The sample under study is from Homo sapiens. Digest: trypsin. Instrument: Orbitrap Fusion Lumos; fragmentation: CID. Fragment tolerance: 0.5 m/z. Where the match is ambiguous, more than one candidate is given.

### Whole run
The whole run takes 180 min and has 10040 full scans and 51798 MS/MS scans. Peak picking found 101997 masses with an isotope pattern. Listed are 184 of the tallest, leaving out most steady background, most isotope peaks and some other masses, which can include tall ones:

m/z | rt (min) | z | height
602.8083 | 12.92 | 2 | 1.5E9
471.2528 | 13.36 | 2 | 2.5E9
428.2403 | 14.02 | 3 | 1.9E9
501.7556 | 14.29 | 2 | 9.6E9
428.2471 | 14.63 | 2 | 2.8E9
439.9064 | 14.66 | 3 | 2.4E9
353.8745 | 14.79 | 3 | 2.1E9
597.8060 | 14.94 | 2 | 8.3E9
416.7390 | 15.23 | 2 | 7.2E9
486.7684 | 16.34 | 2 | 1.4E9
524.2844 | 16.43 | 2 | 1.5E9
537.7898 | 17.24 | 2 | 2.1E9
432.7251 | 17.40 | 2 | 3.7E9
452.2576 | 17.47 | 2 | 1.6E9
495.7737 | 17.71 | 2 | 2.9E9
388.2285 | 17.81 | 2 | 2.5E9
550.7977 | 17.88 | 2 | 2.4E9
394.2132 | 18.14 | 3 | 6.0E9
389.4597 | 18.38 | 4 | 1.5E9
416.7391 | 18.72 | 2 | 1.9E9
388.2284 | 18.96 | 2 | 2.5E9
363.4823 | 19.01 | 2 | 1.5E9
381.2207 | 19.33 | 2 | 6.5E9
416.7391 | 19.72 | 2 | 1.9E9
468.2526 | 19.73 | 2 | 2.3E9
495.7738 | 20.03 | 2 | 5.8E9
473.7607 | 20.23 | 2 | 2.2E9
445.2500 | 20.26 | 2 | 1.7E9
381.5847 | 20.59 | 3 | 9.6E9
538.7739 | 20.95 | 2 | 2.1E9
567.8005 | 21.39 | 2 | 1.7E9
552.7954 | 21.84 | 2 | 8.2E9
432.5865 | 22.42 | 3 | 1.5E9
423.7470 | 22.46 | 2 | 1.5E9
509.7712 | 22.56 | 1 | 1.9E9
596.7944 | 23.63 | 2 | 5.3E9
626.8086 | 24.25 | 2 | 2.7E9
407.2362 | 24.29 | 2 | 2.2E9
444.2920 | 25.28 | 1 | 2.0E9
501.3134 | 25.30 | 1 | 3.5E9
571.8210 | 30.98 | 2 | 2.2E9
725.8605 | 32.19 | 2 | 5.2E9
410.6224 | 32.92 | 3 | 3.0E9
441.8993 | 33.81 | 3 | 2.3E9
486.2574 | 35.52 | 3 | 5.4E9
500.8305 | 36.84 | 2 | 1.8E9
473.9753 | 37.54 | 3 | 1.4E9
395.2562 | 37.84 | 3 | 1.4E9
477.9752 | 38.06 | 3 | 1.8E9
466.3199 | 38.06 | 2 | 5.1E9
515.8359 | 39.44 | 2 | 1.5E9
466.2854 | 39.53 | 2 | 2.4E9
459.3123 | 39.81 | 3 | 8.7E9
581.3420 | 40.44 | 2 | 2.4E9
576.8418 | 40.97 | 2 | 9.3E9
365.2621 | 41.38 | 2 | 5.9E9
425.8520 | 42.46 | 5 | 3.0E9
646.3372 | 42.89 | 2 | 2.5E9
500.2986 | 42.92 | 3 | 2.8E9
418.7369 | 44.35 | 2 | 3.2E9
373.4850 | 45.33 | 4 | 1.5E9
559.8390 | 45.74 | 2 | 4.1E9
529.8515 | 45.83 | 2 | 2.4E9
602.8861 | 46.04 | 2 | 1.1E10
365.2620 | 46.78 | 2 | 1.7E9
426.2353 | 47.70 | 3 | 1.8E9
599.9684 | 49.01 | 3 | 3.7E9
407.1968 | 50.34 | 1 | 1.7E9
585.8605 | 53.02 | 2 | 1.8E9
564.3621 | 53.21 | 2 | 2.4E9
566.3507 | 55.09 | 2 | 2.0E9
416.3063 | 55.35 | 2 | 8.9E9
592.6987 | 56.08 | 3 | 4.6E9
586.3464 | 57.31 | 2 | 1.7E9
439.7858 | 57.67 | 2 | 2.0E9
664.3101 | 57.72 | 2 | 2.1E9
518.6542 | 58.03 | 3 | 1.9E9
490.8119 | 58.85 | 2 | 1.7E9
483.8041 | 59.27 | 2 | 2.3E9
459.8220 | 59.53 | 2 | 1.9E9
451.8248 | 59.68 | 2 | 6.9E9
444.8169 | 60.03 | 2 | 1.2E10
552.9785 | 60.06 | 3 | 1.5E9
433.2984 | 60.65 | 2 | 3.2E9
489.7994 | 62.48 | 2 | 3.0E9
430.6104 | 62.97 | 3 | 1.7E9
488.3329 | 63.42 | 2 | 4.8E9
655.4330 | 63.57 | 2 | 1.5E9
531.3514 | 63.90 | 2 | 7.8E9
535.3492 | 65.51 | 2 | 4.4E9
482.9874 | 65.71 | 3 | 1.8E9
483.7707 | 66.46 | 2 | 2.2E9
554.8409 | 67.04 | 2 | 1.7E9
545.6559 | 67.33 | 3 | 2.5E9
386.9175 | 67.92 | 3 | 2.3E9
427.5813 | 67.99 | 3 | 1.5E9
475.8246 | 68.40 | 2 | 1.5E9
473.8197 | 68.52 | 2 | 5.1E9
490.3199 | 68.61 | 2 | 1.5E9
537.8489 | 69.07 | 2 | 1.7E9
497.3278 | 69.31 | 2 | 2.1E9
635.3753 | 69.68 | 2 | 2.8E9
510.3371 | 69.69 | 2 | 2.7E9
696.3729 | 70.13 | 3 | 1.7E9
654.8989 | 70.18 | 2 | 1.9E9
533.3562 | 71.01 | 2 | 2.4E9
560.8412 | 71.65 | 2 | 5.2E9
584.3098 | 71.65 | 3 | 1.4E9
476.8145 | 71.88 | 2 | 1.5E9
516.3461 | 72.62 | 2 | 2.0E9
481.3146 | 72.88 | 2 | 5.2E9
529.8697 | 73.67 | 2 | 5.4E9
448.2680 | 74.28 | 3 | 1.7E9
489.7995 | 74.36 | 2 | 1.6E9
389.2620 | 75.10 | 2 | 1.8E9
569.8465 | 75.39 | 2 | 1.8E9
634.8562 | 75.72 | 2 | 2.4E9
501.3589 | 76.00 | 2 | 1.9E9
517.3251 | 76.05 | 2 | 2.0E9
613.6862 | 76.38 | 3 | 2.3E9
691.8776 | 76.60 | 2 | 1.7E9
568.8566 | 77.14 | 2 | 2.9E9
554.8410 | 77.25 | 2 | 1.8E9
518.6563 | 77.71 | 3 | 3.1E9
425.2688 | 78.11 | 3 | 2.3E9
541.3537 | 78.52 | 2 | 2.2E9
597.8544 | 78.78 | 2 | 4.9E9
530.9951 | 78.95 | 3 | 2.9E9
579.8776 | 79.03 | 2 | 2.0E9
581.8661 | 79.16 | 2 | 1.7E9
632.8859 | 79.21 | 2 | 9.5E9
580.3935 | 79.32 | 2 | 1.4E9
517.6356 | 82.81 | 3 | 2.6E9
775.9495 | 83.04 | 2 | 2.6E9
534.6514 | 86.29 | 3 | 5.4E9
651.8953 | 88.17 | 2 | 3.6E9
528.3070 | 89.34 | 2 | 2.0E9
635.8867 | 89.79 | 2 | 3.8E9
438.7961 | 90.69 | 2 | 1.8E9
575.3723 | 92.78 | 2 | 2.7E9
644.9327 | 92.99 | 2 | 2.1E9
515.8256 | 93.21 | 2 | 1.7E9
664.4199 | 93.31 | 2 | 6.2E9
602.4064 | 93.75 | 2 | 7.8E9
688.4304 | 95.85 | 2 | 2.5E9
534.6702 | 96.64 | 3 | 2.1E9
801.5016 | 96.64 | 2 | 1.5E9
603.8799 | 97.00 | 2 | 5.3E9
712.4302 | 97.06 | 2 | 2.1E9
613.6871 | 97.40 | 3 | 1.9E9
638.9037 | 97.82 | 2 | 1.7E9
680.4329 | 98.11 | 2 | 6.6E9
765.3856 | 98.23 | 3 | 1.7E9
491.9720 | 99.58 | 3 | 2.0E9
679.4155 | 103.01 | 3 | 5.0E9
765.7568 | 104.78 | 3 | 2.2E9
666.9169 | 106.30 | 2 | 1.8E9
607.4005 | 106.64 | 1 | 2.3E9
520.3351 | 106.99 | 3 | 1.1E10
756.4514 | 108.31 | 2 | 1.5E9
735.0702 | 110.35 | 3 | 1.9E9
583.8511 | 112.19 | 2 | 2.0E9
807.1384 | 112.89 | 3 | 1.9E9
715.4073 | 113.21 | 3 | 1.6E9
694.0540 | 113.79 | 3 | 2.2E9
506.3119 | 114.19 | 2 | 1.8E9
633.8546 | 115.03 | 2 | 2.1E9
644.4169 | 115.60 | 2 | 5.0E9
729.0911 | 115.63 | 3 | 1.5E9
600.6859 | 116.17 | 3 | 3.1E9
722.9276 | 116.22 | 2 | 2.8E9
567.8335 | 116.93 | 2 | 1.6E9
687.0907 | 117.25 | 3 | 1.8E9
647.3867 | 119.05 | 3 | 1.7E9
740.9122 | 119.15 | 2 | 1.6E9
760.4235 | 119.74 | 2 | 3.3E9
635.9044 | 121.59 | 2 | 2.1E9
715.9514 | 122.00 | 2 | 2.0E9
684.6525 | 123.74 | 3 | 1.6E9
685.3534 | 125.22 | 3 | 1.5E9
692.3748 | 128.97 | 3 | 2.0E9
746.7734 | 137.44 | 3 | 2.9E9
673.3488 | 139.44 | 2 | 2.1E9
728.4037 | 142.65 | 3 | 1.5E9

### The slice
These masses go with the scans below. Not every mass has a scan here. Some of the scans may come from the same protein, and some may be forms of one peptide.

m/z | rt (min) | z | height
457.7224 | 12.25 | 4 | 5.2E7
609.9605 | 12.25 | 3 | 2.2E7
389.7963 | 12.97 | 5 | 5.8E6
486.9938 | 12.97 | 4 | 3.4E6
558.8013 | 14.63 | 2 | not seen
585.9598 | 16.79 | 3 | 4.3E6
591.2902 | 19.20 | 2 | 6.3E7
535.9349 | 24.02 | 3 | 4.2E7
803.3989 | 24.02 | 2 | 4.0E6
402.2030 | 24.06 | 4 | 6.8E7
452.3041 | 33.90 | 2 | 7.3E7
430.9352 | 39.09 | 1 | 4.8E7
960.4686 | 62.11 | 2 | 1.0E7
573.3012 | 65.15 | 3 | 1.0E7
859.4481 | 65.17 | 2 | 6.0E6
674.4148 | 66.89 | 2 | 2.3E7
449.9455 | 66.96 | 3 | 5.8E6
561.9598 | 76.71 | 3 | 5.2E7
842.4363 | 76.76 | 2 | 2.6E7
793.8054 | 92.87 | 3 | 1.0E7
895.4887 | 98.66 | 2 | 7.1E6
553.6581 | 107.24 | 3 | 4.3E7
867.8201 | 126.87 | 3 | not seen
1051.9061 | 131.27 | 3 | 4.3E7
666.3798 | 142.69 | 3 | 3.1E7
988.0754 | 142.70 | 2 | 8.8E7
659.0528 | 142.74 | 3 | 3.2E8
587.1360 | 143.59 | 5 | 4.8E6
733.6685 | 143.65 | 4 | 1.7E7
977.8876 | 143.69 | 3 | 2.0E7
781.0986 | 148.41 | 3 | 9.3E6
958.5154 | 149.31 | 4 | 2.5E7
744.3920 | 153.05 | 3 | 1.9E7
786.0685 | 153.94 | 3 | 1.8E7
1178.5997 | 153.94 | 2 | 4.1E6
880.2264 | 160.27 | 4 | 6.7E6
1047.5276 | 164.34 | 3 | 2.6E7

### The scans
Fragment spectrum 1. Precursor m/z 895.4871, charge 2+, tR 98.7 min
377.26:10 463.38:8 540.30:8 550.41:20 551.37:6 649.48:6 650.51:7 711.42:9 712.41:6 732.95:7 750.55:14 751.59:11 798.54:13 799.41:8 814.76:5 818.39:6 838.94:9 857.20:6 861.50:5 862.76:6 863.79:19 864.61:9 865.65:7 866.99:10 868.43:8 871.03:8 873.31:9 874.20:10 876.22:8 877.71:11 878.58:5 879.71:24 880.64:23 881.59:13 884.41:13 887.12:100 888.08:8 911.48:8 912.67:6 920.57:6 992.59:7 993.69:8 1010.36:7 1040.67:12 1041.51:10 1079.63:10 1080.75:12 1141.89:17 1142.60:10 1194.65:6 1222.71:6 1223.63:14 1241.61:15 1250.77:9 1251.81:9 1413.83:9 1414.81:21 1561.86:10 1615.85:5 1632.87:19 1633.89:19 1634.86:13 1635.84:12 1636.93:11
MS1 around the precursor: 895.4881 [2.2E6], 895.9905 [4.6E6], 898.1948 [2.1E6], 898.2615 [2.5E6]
Best candidate: [+229.1629]-FYGNSLETVSSK[+229.1629]
Est. probability: 99%
Peaks accounted for: b1 (377.26); y2 (463.38); b2 or y8 2+ (540.30); y3 (550.41); y3 isotope (551.37); y4 (649.48); b4 (711.42); y5 (750.55); b5 (798.54); b5 isotope (799.41); y6-H2O (861.50); y6 (879.71); b6 (911.48); y7 (992.59); b7 (1040.67); y8 (1079.63); b9-H2O (1222.71); b9-NH3 (1223.63); y10 (1250.77); y11 (1413.83); b11 (1414.81)

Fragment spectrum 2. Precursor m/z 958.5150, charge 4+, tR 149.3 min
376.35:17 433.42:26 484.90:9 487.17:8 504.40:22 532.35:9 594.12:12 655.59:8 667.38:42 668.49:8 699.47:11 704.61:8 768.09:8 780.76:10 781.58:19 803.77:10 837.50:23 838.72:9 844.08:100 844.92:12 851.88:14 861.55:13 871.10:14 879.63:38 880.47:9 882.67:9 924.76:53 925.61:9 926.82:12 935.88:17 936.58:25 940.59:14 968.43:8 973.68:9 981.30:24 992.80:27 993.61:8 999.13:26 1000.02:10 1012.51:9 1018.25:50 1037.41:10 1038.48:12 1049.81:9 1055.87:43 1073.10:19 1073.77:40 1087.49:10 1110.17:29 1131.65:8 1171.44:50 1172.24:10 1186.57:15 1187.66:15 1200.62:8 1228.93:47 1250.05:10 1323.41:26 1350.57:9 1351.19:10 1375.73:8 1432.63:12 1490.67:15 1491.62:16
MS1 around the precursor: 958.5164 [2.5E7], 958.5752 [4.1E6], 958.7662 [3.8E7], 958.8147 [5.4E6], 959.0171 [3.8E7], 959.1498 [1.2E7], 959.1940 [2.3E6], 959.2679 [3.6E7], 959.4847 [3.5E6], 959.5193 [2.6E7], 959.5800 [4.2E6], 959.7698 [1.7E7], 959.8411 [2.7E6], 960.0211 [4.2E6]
Best candidate: [+229.1629]-C[+57.0215]LPVC[+57.0215]IDVGTDNIALLK[+229.1629]DPFYMGLYQK[+229.1629]
Est. probability: 99%
Peaks accounted for: y1 (376.35); y6 2+ (484.90); y2 (504.40); y3 (667.38); y3 isotope (668.49); b4 (699.47); y5 (837.50); b13 2+ (844.08); b14 2+ (879.63); y11 2+ (924.76); b15 2+ (935.88); y6 (968.43); b16 2+ (992.80); y14 2+ (1073.10); b7 (1087.49); y7 (1131.65); b17 2+ (1171.44); b8 (1186.57); b18 2+ (1228.93); y19 2+ (1323.41); b20 2+ (1351.19); y9 (1375.73); y10 (1490.67); y10 isotope (1491.62)

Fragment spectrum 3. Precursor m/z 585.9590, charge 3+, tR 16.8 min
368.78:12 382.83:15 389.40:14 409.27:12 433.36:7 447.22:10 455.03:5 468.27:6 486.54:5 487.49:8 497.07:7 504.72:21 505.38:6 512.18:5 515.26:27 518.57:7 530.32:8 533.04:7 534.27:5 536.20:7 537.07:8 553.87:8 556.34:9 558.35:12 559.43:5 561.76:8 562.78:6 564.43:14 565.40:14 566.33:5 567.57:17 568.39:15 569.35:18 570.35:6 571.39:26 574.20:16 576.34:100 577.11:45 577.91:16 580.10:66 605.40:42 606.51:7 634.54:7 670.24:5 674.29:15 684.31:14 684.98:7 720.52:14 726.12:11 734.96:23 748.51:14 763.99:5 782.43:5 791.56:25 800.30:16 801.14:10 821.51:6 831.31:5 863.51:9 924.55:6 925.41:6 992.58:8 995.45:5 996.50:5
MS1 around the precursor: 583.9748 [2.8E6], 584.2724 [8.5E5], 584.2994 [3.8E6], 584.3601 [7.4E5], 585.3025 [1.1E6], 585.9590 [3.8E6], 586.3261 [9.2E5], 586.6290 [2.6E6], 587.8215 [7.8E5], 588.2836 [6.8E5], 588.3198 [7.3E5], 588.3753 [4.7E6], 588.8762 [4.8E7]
Best candidate: [+229.1629]-RNSSSSSTDSETLR
Est. probability: 99%
Peaks accounted for: y3 (389.40); y8 2+ (455.03); b9-H2O 2+ (567.57); b3-H2O (569.35); b9 2+ (576.34); parent-H2O 3+ (580.10); y5 (605.40); y5 isotope (606.51); b4 (674.29); b11 2+ (684.31); y6 (720.52); b12-H2O 2+ (726.12); b12 2+ (734.96); b13 2+ (791.56); y7 (821.51); y9 (995.45)

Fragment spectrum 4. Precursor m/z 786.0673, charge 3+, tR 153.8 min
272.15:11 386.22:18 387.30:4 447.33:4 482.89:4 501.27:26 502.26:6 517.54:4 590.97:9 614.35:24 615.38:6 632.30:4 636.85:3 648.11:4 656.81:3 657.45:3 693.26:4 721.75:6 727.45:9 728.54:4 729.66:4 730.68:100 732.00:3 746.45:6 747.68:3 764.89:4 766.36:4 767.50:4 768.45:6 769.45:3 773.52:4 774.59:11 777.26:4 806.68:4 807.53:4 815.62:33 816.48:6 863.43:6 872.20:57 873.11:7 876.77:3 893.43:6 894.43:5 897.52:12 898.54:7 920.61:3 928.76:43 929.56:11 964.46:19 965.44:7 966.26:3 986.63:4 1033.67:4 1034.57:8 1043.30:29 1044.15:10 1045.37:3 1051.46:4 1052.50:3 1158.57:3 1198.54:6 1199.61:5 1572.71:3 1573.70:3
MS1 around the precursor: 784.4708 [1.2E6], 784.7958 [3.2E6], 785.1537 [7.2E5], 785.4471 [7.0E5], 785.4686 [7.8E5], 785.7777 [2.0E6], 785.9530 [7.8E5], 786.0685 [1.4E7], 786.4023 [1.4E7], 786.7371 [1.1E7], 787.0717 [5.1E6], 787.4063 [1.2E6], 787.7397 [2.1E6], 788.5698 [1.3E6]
Best candidate: [+229.1629]-EC[+57.0215]INFASFNFLGLLDNPR
Est. probability: 99%
Peaks accounted for: y2 (272.15); y3 (386.22); y3 isotope (387.30); y4 (501.27); y4 isotope (502.26); b8-H2O 2+ (590.97); y5 (614.35); y5 isotope (615.38); b3 (632.30); b9 2+ (656.81); y6 (727.45); y6 isotope (728.54); b10 2+ (730.68); b4 (746.45); y7-H2O (766.36); y7-NH3 (767.50); b12 2+ (815.62); b13 2+ (872.20); b5 (893.43); y8 (897.52); y8 isotope (898.54); b14 2+ (928.76); b6 (964.46); b6 isotope (965.44); b16 2+ (1043.30); b7 (1051.46); b7 isotope (1052.50); y10 (1158.57); b8 (1198.54); b8 isotope (1199.61); b11 (1572.71); b11 isotope (1573.70)

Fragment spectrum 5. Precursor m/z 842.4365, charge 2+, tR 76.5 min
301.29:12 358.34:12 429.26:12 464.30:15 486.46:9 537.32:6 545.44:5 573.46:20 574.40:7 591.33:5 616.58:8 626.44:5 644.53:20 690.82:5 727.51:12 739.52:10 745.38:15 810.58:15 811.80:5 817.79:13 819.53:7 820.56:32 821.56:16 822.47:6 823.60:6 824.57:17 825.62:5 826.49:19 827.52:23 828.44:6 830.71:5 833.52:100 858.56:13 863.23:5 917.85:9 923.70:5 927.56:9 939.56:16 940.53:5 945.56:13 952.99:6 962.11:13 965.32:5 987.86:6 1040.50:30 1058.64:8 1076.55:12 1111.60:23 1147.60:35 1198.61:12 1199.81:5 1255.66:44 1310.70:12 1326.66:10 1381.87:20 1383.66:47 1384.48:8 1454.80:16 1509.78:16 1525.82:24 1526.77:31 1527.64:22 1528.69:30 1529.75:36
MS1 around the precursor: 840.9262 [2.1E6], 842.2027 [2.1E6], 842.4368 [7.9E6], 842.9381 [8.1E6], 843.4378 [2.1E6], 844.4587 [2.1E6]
Best candidate: [+229.1629]-AGAGSATLSMAYAGAR
Est. probability: 99%
Peaks accounted for: b1 (301.29); b2 (358.34); b3 (429.26); b4 (486.46); y5 (537.32); a5 (545.44); b5 (573.46); b5 isotope (574.40); y6-NH3 (591.33); a6 (616.58); b6-H2O (626.44); b6 (644.53); b7-H2O (727.51); y7 (739.52); b7 (745.38); y8 (826.49); parent-H2O 2+ (833.52); b8 (858.56); b9-H2O (927.56); y9 (939.56); y9 isotope (940.53); b9 (945.56); y10 (1040.50); b10-H2O (1058.64); b10 (1076.55); y11 (1111.60); b11 (1147.60); y12 (1198.61); y13 (1255.66); b12 (1310.70); y14 (1326.66); b13 (1381.87); y15 (1383.66); y15 isotope (1384.48); b15 (1509.78)

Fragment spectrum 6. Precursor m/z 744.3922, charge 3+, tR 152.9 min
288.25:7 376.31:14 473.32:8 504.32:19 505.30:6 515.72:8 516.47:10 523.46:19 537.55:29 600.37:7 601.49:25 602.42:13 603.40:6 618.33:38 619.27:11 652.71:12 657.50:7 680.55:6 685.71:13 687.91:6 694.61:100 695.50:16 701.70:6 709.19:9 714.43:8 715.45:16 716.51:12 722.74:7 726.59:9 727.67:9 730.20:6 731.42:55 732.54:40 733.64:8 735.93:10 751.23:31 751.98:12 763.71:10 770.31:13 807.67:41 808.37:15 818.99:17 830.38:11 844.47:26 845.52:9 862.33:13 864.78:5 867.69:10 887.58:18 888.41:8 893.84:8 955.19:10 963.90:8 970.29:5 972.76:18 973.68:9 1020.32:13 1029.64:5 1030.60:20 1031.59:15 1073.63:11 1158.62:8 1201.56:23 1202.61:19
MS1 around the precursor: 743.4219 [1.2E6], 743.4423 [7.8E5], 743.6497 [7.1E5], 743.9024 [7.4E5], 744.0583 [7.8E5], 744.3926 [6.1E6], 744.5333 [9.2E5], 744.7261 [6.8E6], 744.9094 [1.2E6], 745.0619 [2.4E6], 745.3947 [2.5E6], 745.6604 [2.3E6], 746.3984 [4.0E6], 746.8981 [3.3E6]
Best candidate: [+229.1629]-GDTVIDGWQWLINDTLR
Est. probability: 99%
Peaks accounted for: y2 (288.25); y4 (504.32); y4 isotope (505.30); y8 2+ (515.72); b8 2+ (537.55); y5-H2O (600.37); b9 2+ (601.49); y5 (618.33); y5 isotope (619.27); b10 2+ (694.61); y11 2+ (701.70); y6-NH3 (714.43); b5 (715.45); y6 (731.42); b11 2+ (751.23); b12 2+ (807.67); b6 (830.38); y7 (844.47); y7 isotope (845.52); b7 (887.58); b7 isotope (888.41); b15 2+ (972.76); y8 (1030.60); y8 isotope (1031.59); b8 (1073.63); y9 (1158.62); b9 (1201.56); b9 isotope (1202.61)

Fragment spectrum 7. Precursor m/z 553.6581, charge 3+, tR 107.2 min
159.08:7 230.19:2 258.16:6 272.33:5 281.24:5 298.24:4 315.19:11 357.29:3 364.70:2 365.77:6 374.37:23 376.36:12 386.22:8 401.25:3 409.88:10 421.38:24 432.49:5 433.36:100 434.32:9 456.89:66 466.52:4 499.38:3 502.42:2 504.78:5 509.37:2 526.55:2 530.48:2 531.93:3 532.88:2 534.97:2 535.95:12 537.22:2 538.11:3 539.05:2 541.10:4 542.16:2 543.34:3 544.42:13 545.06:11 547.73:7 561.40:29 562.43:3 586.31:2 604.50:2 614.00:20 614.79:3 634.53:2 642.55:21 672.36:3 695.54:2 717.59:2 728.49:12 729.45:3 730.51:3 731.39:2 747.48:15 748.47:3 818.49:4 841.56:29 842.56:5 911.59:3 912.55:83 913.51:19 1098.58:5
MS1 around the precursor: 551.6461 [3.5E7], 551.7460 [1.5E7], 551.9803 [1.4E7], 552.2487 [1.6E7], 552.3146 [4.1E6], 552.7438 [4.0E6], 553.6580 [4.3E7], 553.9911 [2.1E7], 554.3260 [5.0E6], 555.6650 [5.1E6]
Best candidate: [+229.1629]-QLDAAIAWQGK[+229.1629]
Est. probability: 99%
Peaks accounted for: imm(W) (159.08); y3 2+ (281.24); y4 2+ (374.37); y1 (376.36); y5 2+ (409.88); b6 2+ (421.38); y2 (433.36); y2 isotope (434.32); b7 2+ (456.89); y6 2+ (466.52); y3-NH3 (544.42); y3 (561.40); y3 isotope (562.43); b3 (586.31); b9 2+ (614.00); b10 2+ or y10-H2O 2+ (642.55); b5 (728.49); y4-NH3 (730.51); y4 (747.48); y4 isotope (748.47); y5 (818.49); b6 (841.56); b6 isotope (842.56); b7 (912.55); b7 isotope (913.51); b8 (1098.58)

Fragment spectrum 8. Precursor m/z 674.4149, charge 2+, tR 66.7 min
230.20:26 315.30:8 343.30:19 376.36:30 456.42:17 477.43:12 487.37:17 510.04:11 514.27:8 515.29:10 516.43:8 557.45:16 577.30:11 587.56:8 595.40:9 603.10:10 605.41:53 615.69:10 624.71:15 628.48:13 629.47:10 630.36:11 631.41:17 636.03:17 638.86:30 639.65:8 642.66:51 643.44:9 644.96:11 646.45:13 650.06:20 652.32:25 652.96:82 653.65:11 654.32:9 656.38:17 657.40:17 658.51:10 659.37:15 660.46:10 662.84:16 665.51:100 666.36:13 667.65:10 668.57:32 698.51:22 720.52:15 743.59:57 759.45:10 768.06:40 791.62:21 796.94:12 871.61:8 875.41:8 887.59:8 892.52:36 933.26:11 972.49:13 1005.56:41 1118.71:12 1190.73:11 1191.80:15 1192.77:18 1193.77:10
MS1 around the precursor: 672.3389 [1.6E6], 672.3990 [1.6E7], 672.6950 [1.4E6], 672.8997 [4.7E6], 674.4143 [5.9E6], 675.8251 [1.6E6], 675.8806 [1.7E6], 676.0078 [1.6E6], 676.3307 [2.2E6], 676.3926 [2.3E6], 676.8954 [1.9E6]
Best candidate: [+229.1629]-LLTADQTK[+229.1629]
Est. probability: 99%
Peaks accounted for: a1 (315.30); b1 (343.30); y1 (376.36); b2 (456.42); y2 (477.43); b3 (557.45); y3-H2O (587.56); y3 (605.41); b4 (628.48); parent-H2O 2+ (665.51); y4 (720.52); b5 (743.59); y5 (791.62); b6 (871.61); y6 (892.52); b7 (972.49); y7 (1005.56)

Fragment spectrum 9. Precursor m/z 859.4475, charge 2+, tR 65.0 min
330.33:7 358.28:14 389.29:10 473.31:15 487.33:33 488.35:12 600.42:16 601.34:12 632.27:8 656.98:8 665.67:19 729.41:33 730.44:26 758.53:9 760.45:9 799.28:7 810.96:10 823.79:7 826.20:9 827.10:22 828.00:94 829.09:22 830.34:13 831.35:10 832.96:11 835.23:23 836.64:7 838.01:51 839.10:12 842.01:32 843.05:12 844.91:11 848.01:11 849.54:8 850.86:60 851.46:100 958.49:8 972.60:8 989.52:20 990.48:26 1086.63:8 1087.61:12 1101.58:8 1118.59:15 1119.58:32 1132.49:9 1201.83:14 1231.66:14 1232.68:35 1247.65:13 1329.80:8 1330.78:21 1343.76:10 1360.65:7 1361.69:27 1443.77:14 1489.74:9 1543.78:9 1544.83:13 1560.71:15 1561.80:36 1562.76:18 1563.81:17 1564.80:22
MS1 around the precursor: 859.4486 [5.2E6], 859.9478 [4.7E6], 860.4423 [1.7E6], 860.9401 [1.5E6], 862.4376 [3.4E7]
Best candidate: [+229.1629]-QELEQTQNELTR
Est. probability: 99%
Peaks accounted for: a1 (330.33); b1 (358.28); y3 (389.29); b2 (487.33); b2 isotope (488.35); b3 (600.42); y5 (632.27); b4 (729.41); y6 (760.45); parent-H2O 2+ (850.86); b6 (958.49); y8-NH3 (972.60); y8 (989.52); b7 (1086.63); y9-NH3 (1101.58); y9 (1118.59); y10 (1231.66); b9 (1329.80); y11-NH3 (1343.76); y11 (1360.65); b11 (1543.78)

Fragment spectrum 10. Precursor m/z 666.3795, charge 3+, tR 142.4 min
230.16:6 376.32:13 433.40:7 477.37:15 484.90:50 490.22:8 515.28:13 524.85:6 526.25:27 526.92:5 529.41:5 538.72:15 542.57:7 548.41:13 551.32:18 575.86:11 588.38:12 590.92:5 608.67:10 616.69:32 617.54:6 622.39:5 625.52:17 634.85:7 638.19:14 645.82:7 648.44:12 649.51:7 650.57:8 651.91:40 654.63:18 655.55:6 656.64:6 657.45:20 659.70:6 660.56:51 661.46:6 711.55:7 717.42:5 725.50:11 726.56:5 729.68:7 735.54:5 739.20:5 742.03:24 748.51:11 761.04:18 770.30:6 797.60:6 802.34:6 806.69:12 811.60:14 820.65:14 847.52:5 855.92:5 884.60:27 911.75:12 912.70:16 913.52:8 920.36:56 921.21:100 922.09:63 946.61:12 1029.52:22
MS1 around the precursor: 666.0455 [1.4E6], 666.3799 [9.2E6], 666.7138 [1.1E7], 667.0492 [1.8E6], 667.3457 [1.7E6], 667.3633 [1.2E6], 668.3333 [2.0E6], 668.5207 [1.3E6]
Best candidate: [+229.1629]-GVETIANDVVSLATK[+229.1629], carrying a sodium ion in place of a proton (+21.982 Da) at an undetermined site
Est. probability: 90%
Peaks accounted for: y1 (376.32); y2 (477.37); b3 (515.28); b8 2+ (526.25); y8 2+ (542.57); y3 (548.41); b9 2+ (575.86); a4 (588.38); b10-H2O 2+ (616.69); b10 2+ (625.52); y10 2+ (634.85); parent-H2O 3+ (660.56); b5-H2O (711.55); b12 2+ (725.50); y12 2+ (742.03); y5 (748.51); b13 2+ (761.04); y13 2+ (806.69); b14 2+ (811.60); y14 2+ (855.92); y7 (946.61)

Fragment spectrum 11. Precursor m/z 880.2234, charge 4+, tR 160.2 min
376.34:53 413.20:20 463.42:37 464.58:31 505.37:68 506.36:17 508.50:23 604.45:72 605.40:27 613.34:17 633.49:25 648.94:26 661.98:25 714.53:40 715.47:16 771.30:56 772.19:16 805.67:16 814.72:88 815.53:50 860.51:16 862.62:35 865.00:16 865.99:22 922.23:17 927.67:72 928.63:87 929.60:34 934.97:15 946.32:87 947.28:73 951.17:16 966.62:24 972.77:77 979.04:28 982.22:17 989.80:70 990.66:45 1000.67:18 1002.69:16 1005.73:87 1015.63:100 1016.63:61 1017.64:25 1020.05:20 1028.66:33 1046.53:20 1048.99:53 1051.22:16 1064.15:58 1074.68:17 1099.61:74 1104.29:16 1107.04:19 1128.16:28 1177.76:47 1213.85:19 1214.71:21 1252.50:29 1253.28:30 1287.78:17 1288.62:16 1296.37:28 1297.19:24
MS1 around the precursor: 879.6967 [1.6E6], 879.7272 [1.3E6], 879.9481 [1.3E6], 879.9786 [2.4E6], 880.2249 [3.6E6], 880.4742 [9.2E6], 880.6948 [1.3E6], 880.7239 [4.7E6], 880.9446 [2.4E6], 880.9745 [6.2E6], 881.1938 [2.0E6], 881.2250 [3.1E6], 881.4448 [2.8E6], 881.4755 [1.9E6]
Best candidate: [+229.1629]-MVLQNLSPEADLSPENMITMFPLLVEK[+229.1629]
Est. probability: 90%
Peaks accounted for: y1 (376.34); y2 (505.37); y2 isotope (506.36); y3 (604.45); y3 isotope (605.40); b13-H2O 2+ (805.67); b13 2+ (814.72); y6 (927.67); b6 (928.63); b6 isotope (929.60); y14 2+ (946.32); y15 2+ (989.80); b7 (1015.63); b7 isotope (1016.63); y16 2+ (1046.53); y7 (1074.68); b20-H2O 2+ (1213.85); y20 2+ (1252.50); b21 2+ (1296.37)

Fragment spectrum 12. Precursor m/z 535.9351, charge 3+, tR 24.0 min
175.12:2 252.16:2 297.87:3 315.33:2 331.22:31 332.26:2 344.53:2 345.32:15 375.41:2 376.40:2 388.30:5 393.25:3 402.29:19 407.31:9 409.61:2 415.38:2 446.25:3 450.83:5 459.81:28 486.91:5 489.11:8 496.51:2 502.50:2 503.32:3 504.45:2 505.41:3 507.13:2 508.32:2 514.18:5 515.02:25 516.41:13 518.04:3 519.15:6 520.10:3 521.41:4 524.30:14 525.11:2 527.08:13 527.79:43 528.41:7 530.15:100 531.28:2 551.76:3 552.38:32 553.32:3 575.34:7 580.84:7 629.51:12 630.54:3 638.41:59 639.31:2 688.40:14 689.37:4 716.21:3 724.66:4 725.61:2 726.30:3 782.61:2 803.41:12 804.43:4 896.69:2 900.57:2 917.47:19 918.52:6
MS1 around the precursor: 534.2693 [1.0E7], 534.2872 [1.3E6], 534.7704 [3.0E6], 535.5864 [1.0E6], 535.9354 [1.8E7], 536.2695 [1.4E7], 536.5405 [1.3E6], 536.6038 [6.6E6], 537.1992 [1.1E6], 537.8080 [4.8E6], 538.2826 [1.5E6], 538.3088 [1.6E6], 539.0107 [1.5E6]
Best candidate: [+229.1629]-AGGHHNDLEDVGR
Est. probability: 99%
Peaks accounted for: y1 (175.12); y3 (331.22); b6 2+ or y7 2+ (402.29); b3 (415.38); y4 (446.25); b8 2+ (516.41); a4 (524.30); y9 2+ (527.79); parent-H2O 3+ (530.15); b4 (552.38); b4 isotope (553.32); y5 (575.34); b9 2+ (580.84); b10-H2O 2+ (629.51); b10 2+ (638.41); y6 (688.40); y7 or b6 (803.41); y8 (917.47)

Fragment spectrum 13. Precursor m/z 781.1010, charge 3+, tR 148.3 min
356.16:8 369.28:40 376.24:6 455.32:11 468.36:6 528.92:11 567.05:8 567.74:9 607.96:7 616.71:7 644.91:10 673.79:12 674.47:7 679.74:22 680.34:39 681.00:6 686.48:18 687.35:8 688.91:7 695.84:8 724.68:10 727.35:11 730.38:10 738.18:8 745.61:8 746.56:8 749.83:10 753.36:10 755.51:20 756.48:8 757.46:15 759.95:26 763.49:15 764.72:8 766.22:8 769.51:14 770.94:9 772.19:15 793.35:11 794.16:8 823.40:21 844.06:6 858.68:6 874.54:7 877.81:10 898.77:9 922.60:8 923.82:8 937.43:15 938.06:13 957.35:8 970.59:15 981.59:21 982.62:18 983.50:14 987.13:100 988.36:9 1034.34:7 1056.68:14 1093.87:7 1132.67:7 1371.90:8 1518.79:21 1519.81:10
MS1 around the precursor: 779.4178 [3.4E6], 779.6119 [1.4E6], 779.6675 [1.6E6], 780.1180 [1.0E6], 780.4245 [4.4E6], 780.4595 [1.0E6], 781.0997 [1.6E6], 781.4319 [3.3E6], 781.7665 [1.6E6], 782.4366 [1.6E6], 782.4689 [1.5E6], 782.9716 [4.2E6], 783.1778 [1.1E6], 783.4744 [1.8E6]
Best candidate: [+229.1629]-TSLILSLVGEEFPEEVPPR
Est. probability: 99%
Peaks accounted for: y3 (369.28); y4 (468.36); b11 2+ (686.48); y13 2+ (749.83); b5 (757.46); b12 2+ (759.95); y14 2+ (793.35); y7 (823.40); b15 2+ (937.43); y8 (970.59); b16 2+ (987.13); b8 (1056.68); b11 (1371.90); b12 (1518.79); b12 isotope (1519.81)

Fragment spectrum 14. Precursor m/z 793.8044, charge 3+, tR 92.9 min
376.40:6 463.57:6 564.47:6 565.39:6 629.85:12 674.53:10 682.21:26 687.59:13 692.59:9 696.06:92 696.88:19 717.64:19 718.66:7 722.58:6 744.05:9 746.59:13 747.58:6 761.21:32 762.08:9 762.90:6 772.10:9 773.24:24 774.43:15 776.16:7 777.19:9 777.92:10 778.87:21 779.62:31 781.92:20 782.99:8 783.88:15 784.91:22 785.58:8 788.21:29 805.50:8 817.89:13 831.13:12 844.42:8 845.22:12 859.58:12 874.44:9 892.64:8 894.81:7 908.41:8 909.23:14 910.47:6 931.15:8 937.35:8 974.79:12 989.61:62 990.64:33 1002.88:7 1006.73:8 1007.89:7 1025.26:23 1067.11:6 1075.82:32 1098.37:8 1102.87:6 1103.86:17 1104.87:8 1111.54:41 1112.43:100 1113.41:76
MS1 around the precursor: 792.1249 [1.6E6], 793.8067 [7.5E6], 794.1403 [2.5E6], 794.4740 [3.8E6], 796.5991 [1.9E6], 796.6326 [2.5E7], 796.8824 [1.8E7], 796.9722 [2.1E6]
Best candidate: [+229.1629]-TTSNLLSSK[+229.1629]PSLQTSK[+229.1629]
Est. probability: 99%
Peaks accounted for: y1 (376.40); y3 (564.47); y4 (692.59); b9 2+ (696.06); y9 2+ (717.64); b5 (746.59); b5 isotope (747.58); y10 2+ (761.21); y5 (805.50); y11 2+ (817.89); b12 2+ (844.42); b6 (859.58); y12 2+ or y6-H2O (874.44); y6 (892.64); b13 2+ (908.41); y13 2+ (931.15); y14 2+ (974.79); y7 (989.61); y7 isotope (990.64); b15 2+ (1002.88); y15 2+ (1025.26)

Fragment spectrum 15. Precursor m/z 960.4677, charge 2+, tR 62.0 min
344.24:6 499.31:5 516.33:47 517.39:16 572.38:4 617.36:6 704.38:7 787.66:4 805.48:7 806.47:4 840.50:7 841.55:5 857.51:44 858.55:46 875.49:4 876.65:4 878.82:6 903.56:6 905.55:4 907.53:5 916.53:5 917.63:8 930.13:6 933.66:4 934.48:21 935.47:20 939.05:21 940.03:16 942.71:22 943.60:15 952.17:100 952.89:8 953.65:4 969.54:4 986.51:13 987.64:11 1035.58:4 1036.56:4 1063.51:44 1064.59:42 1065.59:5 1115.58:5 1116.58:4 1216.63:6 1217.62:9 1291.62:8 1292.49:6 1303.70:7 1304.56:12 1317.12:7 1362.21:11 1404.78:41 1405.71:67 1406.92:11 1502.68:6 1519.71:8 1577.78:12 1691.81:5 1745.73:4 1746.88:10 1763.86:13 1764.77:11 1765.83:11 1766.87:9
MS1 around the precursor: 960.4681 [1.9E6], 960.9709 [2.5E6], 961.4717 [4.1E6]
Best candidate: [+229.1629]-NGDTSTEEPMLNVQR
Est. probability: 99%
Peaks accounted for: b1 (344.24); y4 or b3 (516.33); b4 (617.36); b5 (704.38); b6 (805.48); b6 isotope (806.47); y7-NH3 (840.50); y7 (857.51); b7-H2O (916.53); b7 (934.48); y8-NH3 (969.54); y8 (986.51); a8 (1035.58); b8 (1063.51); y9 (1115.58); y9 isotope (1116.58); y10 (1216.63); b10 (1291.62); b10 isotope (1292.49); y11 (1303.70); y12 (1404.78); y13-NH3 (1502.68); y13 (1519.71); b14 (1745.73)

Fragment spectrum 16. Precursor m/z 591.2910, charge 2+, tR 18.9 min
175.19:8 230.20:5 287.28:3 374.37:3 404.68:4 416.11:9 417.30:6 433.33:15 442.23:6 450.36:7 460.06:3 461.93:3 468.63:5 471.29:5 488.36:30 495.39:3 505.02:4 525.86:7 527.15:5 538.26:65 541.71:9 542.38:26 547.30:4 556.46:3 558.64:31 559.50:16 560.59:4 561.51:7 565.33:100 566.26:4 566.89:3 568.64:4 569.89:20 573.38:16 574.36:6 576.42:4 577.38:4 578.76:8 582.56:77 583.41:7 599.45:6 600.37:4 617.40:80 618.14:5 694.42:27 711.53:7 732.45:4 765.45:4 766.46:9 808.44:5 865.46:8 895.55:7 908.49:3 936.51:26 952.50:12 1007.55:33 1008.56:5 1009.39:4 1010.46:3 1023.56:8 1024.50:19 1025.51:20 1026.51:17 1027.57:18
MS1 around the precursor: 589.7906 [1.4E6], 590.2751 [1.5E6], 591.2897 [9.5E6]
Best candidate: [+229.1629]-GYDENGAAR
Est. probability: 99%
Peaks accounted for: y1 (175.19); b1 (287.28); y4 (374.37); b2-NH3 (433.33); b2 (450.36); y5-NH3 (471.29); y5 (488.36); b3-H2O (547.30); b3 (565.33); b3 isotope (566.26); parent-H2O 2+ (582.56); y6-H2O (599.45); y6 (617.40); b4 (694.42); y7 (732.45); b5 (808.44); b6 (865.46); y8 (895.55); a7 (908.49); b7 (936.51); b8 (1007.55); b8 isotope (1008.56)

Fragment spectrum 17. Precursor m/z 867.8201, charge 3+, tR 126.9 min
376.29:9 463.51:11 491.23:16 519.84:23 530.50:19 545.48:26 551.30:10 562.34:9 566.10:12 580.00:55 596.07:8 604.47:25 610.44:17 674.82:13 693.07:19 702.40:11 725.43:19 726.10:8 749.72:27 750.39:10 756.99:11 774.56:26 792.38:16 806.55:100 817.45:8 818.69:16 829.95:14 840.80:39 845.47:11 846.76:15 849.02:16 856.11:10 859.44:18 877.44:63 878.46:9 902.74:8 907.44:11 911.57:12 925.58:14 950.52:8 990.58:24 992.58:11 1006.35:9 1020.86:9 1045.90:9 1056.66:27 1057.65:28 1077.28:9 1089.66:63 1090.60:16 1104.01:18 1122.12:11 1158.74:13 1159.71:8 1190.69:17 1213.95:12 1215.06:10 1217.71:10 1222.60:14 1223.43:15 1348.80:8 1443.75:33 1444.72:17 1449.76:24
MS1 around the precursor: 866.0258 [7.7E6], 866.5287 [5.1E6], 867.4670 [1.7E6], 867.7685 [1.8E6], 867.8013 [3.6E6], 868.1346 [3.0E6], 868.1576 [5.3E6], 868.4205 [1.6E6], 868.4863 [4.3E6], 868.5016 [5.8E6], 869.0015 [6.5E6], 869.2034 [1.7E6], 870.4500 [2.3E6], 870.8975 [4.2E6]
Best candidate: [+229.1629]-EEITK[+229.1629]VPENLLPFAVQC[+57.0215]R
Est. probability: 99%
Peaks accounted for: b5 2+ (530.50); y4 (562.34); b6 2+ (580.00); b8 2+ (693.07); b4 (702.40); b9 2+ (750.39); b10 2+ (806.55); y7-H2O (859.44); y7 (877.44); y7 isotope (878.46); b12-H2O 2+ (902.74); b12 2+ (911.57); y14 2+ (950.52); y8 (990.58); b14 2+ (1020.86); y16 2+ (1057.65); y17 2+ (1122.12); b6 (1158.74); b6 isotope (1159.71); y10 (1217.71); y12 (1443.75); y12 isotope (1444.72)

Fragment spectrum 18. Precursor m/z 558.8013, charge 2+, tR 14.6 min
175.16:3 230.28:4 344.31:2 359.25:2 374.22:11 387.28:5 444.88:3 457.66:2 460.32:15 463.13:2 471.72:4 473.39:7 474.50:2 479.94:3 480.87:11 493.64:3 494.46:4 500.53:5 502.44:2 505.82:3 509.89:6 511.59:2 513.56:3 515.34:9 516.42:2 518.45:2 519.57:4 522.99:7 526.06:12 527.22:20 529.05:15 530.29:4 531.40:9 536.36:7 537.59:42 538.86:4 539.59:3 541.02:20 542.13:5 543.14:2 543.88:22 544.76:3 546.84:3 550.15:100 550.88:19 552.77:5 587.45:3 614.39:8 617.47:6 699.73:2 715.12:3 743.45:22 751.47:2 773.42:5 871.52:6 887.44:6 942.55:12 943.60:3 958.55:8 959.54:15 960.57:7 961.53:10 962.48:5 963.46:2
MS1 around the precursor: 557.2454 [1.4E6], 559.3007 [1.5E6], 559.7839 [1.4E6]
Best candidate: [+229.1629]-NGNVEQAR
Est. probability: 95%
Peaks accounted for: y1 (175.16); b1 (344.31); y3 (374.22); y7 2+ (387.28); b3 (515.34); b3 isotope (516.42); parent-H2O 2+ (550.15); b4 (614.39); b5 (743.45); y7 (773.42); b6 (871.52); b7 (942.55); b7 isotope (943.60)

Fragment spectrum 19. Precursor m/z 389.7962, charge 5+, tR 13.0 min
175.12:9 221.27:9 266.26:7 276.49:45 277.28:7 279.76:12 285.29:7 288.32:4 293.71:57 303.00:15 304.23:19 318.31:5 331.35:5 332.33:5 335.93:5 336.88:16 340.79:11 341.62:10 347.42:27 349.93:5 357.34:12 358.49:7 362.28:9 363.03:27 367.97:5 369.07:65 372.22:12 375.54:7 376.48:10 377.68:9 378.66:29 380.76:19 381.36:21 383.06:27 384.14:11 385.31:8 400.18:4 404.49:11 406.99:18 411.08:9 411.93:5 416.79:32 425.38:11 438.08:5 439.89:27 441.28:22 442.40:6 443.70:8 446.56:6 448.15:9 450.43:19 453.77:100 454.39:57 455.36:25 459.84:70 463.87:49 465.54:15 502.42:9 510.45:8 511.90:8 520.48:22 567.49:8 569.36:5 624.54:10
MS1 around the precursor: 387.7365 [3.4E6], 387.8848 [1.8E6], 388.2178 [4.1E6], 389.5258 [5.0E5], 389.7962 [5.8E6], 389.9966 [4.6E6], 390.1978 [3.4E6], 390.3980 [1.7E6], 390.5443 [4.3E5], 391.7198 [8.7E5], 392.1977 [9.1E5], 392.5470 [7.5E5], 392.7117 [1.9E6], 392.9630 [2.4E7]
Best candidate: [+229.1629]-GRDNPHINNEQHER
Est. probability: 99%
Peaks accounted for: y1 (175.12); b3 2+ (279.76); y2 (304.23); b4 2+ (336.88); b9 3+ (416.79); b2-H2O or y10 3+ (425.38); y3 (441.28); y3 isotope (442.40); b6 2+ (453.77); b10 3+ (459.84); y7 2+ (463.87); b7 2+ (510.45); y8 2+ (520.48); b8 2+ (567.49); y4 (569.36); b9 2+ (624.54)

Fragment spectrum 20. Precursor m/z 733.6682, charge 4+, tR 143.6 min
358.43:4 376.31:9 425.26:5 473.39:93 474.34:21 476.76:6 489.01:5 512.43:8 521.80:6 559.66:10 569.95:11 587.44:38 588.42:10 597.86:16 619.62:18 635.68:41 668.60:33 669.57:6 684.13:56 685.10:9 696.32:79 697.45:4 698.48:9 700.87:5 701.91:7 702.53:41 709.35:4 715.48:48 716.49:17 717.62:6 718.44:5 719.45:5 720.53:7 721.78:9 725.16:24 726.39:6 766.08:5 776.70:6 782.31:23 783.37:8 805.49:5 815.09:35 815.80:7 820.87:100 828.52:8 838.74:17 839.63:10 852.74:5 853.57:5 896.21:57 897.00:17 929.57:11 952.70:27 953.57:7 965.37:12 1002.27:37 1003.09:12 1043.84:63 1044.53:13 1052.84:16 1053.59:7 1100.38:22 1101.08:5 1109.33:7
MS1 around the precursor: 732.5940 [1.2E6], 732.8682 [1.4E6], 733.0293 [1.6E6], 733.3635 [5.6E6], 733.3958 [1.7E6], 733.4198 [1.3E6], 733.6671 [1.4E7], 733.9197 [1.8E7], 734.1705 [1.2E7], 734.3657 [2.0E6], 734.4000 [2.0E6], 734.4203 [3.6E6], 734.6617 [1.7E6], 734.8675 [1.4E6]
Best candidate: [+229.1629]-LFPHEVADVEPVLDLVTIQNPK[+229.1629]
Est. probability: 99%
Peaks accounted for: y1 (376.31); y2 (473.39); y2 isotope (474.34); b7 2+ (512.43); b8 2+ (569.95); y3 or b3 (587.44); b9 2+ (619.62); b10 2+ (684.13); y4-NH3 (698.48); y4 (715.48); y4 isotope (716.49); b12 2+ (782.31); y20 3+ (815.09); y5 (828.52); b13 2+ (838.74); b5 (853.57); b14 2+ (896.21); y6 (929.57); b6 or b15 2+ (952.70); b16 2+ (1002.27); b17-H2O 2+ (1043.84); b17 2+ (1052.84); b18-H2O 2+ (1100.38); b18 2+ (1109.33)

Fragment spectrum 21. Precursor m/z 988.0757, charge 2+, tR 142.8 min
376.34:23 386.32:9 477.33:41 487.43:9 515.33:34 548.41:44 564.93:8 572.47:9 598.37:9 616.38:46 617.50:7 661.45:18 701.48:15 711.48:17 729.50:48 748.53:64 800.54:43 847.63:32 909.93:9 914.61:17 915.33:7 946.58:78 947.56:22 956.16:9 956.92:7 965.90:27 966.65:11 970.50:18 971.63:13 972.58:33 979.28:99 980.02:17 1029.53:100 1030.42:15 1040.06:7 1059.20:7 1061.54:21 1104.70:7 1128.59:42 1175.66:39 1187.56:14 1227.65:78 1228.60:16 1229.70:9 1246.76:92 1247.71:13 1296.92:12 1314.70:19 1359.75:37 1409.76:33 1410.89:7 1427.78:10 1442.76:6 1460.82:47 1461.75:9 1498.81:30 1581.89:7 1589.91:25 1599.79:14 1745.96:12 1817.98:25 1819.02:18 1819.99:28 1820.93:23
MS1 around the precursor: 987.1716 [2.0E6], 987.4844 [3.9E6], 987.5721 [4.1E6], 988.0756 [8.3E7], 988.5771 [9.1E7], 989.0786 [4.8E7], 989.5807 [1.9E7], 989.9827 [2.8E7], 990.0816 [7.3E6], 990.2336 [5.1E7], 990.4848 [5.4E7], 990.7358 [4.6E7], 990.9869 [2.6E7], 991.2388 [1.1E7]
Relative to scan 10, this peptide measures about 21.98 Da lighter. Recurring here: that scan's b3, y1, y2, y3, y5 and y7.
Best candidate: [+229.1629]-GVETIANDVVSLATK[+229.1629]
Est. probability: 99%
Peaks accounted for: y1 (376.34); b2 (386.32); y2 (477.33); a3 (487.43); b3 (515.33); y3 (548.41); b4-H2O (598.37); b4 (616.38); b4 isotope (617.50); y4 (661.45); a5 (701.48); b5-H2O (711.48); b5 (729.50); y5 (748.53); b6 (800.54); y6 (847.63); b7 (914.61); y7 (946.58); y7 isotope (947.56); parent-H2O 2+ (979.28); b8 (1029.53); b8 isotope (1030.42); y8 (1061.54); b9 (1128.59); y9 (1175.66); b10 (1227.65); b10 isotope (1228.60); y10 (1246.76); y10 isotope (1247.71); b11 (1314.70); y11 (1359.75); b12-H2O (1409.76); b12 (1427.78); y12-H2O (1442.76); y12 (1460.82); y12 isotope (1461.75); b13 (1498.81); b14-H2O (1581.89); y13 (1589.91); b14 (1599.79)

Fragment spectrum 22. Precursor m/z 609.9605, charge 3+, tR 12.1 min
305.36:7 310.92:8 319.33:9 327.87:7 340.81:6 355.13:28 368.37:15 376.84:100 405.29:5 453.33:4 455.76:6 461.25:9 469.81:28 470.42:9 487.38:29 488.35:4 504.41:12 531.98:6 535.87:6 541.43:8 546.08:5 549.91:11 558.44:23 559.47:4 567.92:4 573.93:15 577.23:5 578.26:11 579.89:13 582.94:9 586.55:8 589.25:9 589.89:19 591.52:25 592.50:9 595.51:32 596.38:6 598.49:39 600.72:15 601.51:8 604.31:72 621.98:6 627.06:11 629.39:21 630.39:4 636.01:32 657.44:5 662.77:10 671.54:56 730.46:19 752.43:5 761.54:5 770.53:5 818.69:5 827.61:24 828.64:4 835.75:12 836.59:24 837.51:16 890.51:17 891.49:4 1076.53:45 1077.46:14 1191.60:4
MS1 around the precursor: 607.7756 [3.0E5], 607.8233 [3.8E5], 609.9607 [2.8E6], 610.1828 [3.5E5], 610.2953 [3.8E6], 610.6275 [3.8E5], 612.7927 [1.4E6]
Best candidate: [+229.1629]-RNHDGEC[+57.0215]TAAPTNR
Est. probability: 99%
Peaks accounted for: b3 2+ (319.33); b4 2+ (376.84); b5 2+ (405.29); b6 2+ (469.81); y4 (487.38); y4 isotope (488.35); b7 2+ (549.91); y5 (558.44); y5 isotope (559.47); b8-H2O 2+ (591.52); b8 2+ (600.72); parent-H2O 3+ (604.31); b9-H2O 2+ (627.06); y6 (629.39); y6 isotope (630.39); b9 2+ (636.01); b10 2+ (671.54); y7 (730.46); b4 (752.43); b12-H2O 2+ (761.54); b12 2+ (770.53); b13 2+ (827.61); y8 (890.51); y8 isotope (891.49); y10 (1076.53); y10 isotope (1077.46); y11 (1191.60)

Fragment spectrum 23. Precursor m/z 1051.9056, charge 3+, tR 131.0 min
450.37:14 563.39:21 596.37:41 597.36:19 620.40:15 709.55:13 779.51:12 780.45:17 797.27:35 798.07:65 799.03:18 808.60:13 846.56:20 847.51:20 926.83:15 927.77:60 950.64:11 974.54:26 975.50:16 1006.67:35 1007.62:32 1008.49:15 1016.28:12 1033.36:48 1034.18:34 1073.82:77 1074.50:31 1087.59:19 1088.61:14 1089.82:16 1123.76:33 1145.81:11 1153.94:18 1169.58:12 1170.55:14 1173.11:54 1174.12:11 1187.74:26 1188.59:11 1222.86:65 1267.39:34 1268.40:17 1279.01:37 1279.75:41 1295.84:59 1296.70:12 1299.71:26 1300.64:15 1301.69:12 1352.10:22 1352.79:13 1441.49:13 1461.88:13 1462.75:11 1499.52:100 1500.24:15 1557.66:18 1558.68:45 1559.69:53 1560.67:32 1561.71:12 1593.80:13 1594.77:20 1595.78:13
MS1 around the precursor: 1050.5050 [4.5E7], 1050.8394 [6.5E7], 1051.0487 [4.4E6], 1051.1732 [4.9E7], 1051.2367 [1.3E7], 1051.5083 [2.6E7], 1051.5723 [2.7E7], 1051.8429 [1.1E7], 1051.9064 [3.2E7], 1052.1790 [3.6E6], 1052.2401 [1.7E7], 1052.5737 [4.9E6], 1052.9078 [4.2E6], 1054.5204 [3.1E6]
Best candidate: [+229.1629]-GYLGPEQLPDCLK[+229.1629]GCDVVVIPAGVPR
Est. probability: 99%
Peaks accounted for: b2 (450.37); b3 (563.39); y6 (596.37); y6 isotope (597.36); b4 (620.40); y7 (709.55); y8 (808.60); b6 (846.56); b7 (974.54); b7 isotope (975.50); y10 (1006.67); b16 2+ (1074.50); b8 (1087.59); b8 isotope (1088.61); y20-H2O 2+ (1145.81); b20 2+ (1279.75); b10 (1299.71); b10 isotope (1300.64); y24 2+ (1352.79)

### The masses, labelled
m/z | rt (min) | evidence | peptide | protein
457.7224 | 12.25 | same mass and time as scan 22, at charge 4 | [+229.1629]-RNHDGEC[+57.0215]TAAPTNR | NUP160
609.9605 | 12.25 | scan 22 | [+229.1629]-RNHDGEC[+57.0215]TAAPTNR | NUP160
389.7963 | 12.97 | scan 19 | [+229.1629]-GRDNPHINNEQHER | CCDC50
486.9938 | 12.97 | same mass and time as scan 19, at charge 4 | [+229.1629]-GRDNPHINNEQHER | CCDC50
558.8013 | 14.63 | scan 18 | [+229.1629]-NGNVEQAR | DDX60
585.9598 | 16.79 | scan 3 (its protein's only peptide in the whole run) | [+229.1629]-RNSSSSSTDSETLR | SYTL2 (rests on one peptide)
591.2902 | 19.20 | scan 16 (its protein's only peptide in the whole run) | [+229.1629]-GYDENGAAR | MBOAT2 (rests on one peptide)
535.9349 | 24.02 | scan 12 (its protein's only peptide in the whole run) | [+229.1629]-AGGHHNDLEDVGR | AARS2 (rests on one peptide)
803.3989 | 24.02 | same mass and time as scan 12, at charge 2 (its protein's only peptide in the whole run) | [+229.1629]-AGGHHNDLEDVGR | AARS2 (rests on one peptide)
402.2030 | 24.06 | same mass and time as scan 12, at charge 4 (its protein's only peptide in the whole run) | [+229.1629]-AGGHHNDLEDVGR | AARS2 (rests on one peptide)
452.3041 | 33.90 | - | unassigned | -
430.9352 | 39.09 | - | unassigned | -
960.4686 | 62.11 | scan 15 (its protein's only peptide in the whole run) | [+229.1629]-NGDTSTEEPMLNVQR | MRPS34 (rests on one peptide)
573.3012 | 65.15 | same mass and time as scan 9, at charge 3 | [+229.1629]-QELEQTQNELTR | KIF3B
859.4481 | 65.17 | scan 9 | [+229.1629]-QELEQTQNELTR | KIF3B
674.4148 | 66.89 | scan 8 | [+229.1629]-LLTADQTK[+229.1629] | LMTK2
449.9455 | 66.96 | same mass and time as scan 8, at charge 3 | [+229.1629]-LLTADQTK[+229.1629] | LMTK2
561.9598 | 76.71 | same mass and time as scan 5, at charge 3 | [+229.1629]-AGAGSATLSMAYAGAR | MDH2
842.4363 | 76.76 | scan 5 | [+229.1629]-AGAGSATLSMAYAGAR | MDH2
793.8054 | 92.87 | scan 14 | [+229.1629]-TTSNLLSSK[+229.1629]PSLQTSK[+229.1629] | LMTK2
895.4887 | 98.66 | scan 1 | [+229.1629]-FYGNSLETVSSK[+229.1629] | DDX60
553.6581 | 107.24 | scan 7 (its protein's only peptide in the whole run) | [+229.1629]-QLDAAIAWQGK[+229.1629] | MSTO1 (rests on one peptide)
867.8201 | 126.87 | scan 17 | [+229.1629]-EEITK[+229.1629]VPENLLPFAVQC[+57.0215]R | UBE4A
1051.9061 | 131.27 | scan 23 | [+229.1629]-GYLGPEQLPDCLK[+229.1629]GCDVVVIPAGVPR | MDH2
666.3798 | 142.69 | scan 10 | [+229.1629]-GVETIANDVVSLATK[+229.1629] plus a sodium ion in place of a proton (+21.982 Da), site not determined | DLAT
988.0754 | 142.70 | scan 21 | [+229.1629]-GVETIANDVVSLATK[+229.1629] | DLAT
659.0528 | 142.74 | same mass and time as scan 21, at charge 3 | [+229.1629]-GVETIANDVVSLATK[+229.1629] | DLAT
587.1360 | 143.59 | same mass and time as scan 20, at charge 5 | [+229.1629]-LFPHEVADVEPVLDLVTIQNPK[+229.1629] | TBCD
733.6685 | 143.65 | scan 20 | [+229.1629]-LFPHEVADVEPVLDLVTIQNPK[+229.1629] | TBCD
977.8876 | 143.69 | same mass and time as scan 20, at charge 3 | [+229.1629]-LFPHEVADVEPVLDLVTIQNPK[+229.1629] | TBCD
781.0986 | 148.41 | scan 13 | [+229.1629]-TSLILSLVGEEFPEEVPPR | RHOT2
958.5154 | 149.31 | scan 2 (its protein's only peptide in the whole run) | [+229.1629]-C[+57.0215]LPVC[+57.0215]IDVGTDNIALLK[+229.1629]DPFYMGLYQK[+229.1629] | ME2 (rests on one peptide)
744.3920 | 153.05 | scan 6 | [+229.1629]-GDTVIDGWQWLINDTLR | TBCD
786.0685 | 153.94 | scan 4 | [+229.1629]-EC[+57.0215]INFASFNFLGLLDNPR | SPTLC1
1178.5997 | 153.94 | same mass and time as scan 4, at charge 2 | [+229.1629]-EC[+57.0215]INFASFNFLGLLDNPR | SPTLC1
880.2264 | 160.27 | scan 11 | [+229.1629]-MVLQNLSPEADLSPENMITMFPLLVEK[+229.1629] | DDX60
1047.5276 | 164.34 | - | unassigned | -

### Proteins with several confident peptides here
- Scans 1, 11 and 18: 3 peptides of Probable ATP-dependent RNA helicase DDX60 (DDX60, Q8IY21). These scans cover residues 541-552 and 1086-1120 of its 1712 residues.
- Scans 5 and 23: 2 peptides of Malate dehydrogenase, mitochondrial (MDH2, P40926). These scans cover residues 79-104 and 242-257 of its 338 residues.
- Scans 6 and 20: 2 peptides of Tubulin-specific chaperone D (TBCD, Q9BTW9). These scans cover residues 121-142 and 696-712 of its 1192 residues.
- Scans 8 and 14: 2 peptides of Serine/threonine-protein kinase LMTK2 (LMTK2, Q8IWU2). These scans cover residues 321-328 and 1432-1447 of its 1503 residues.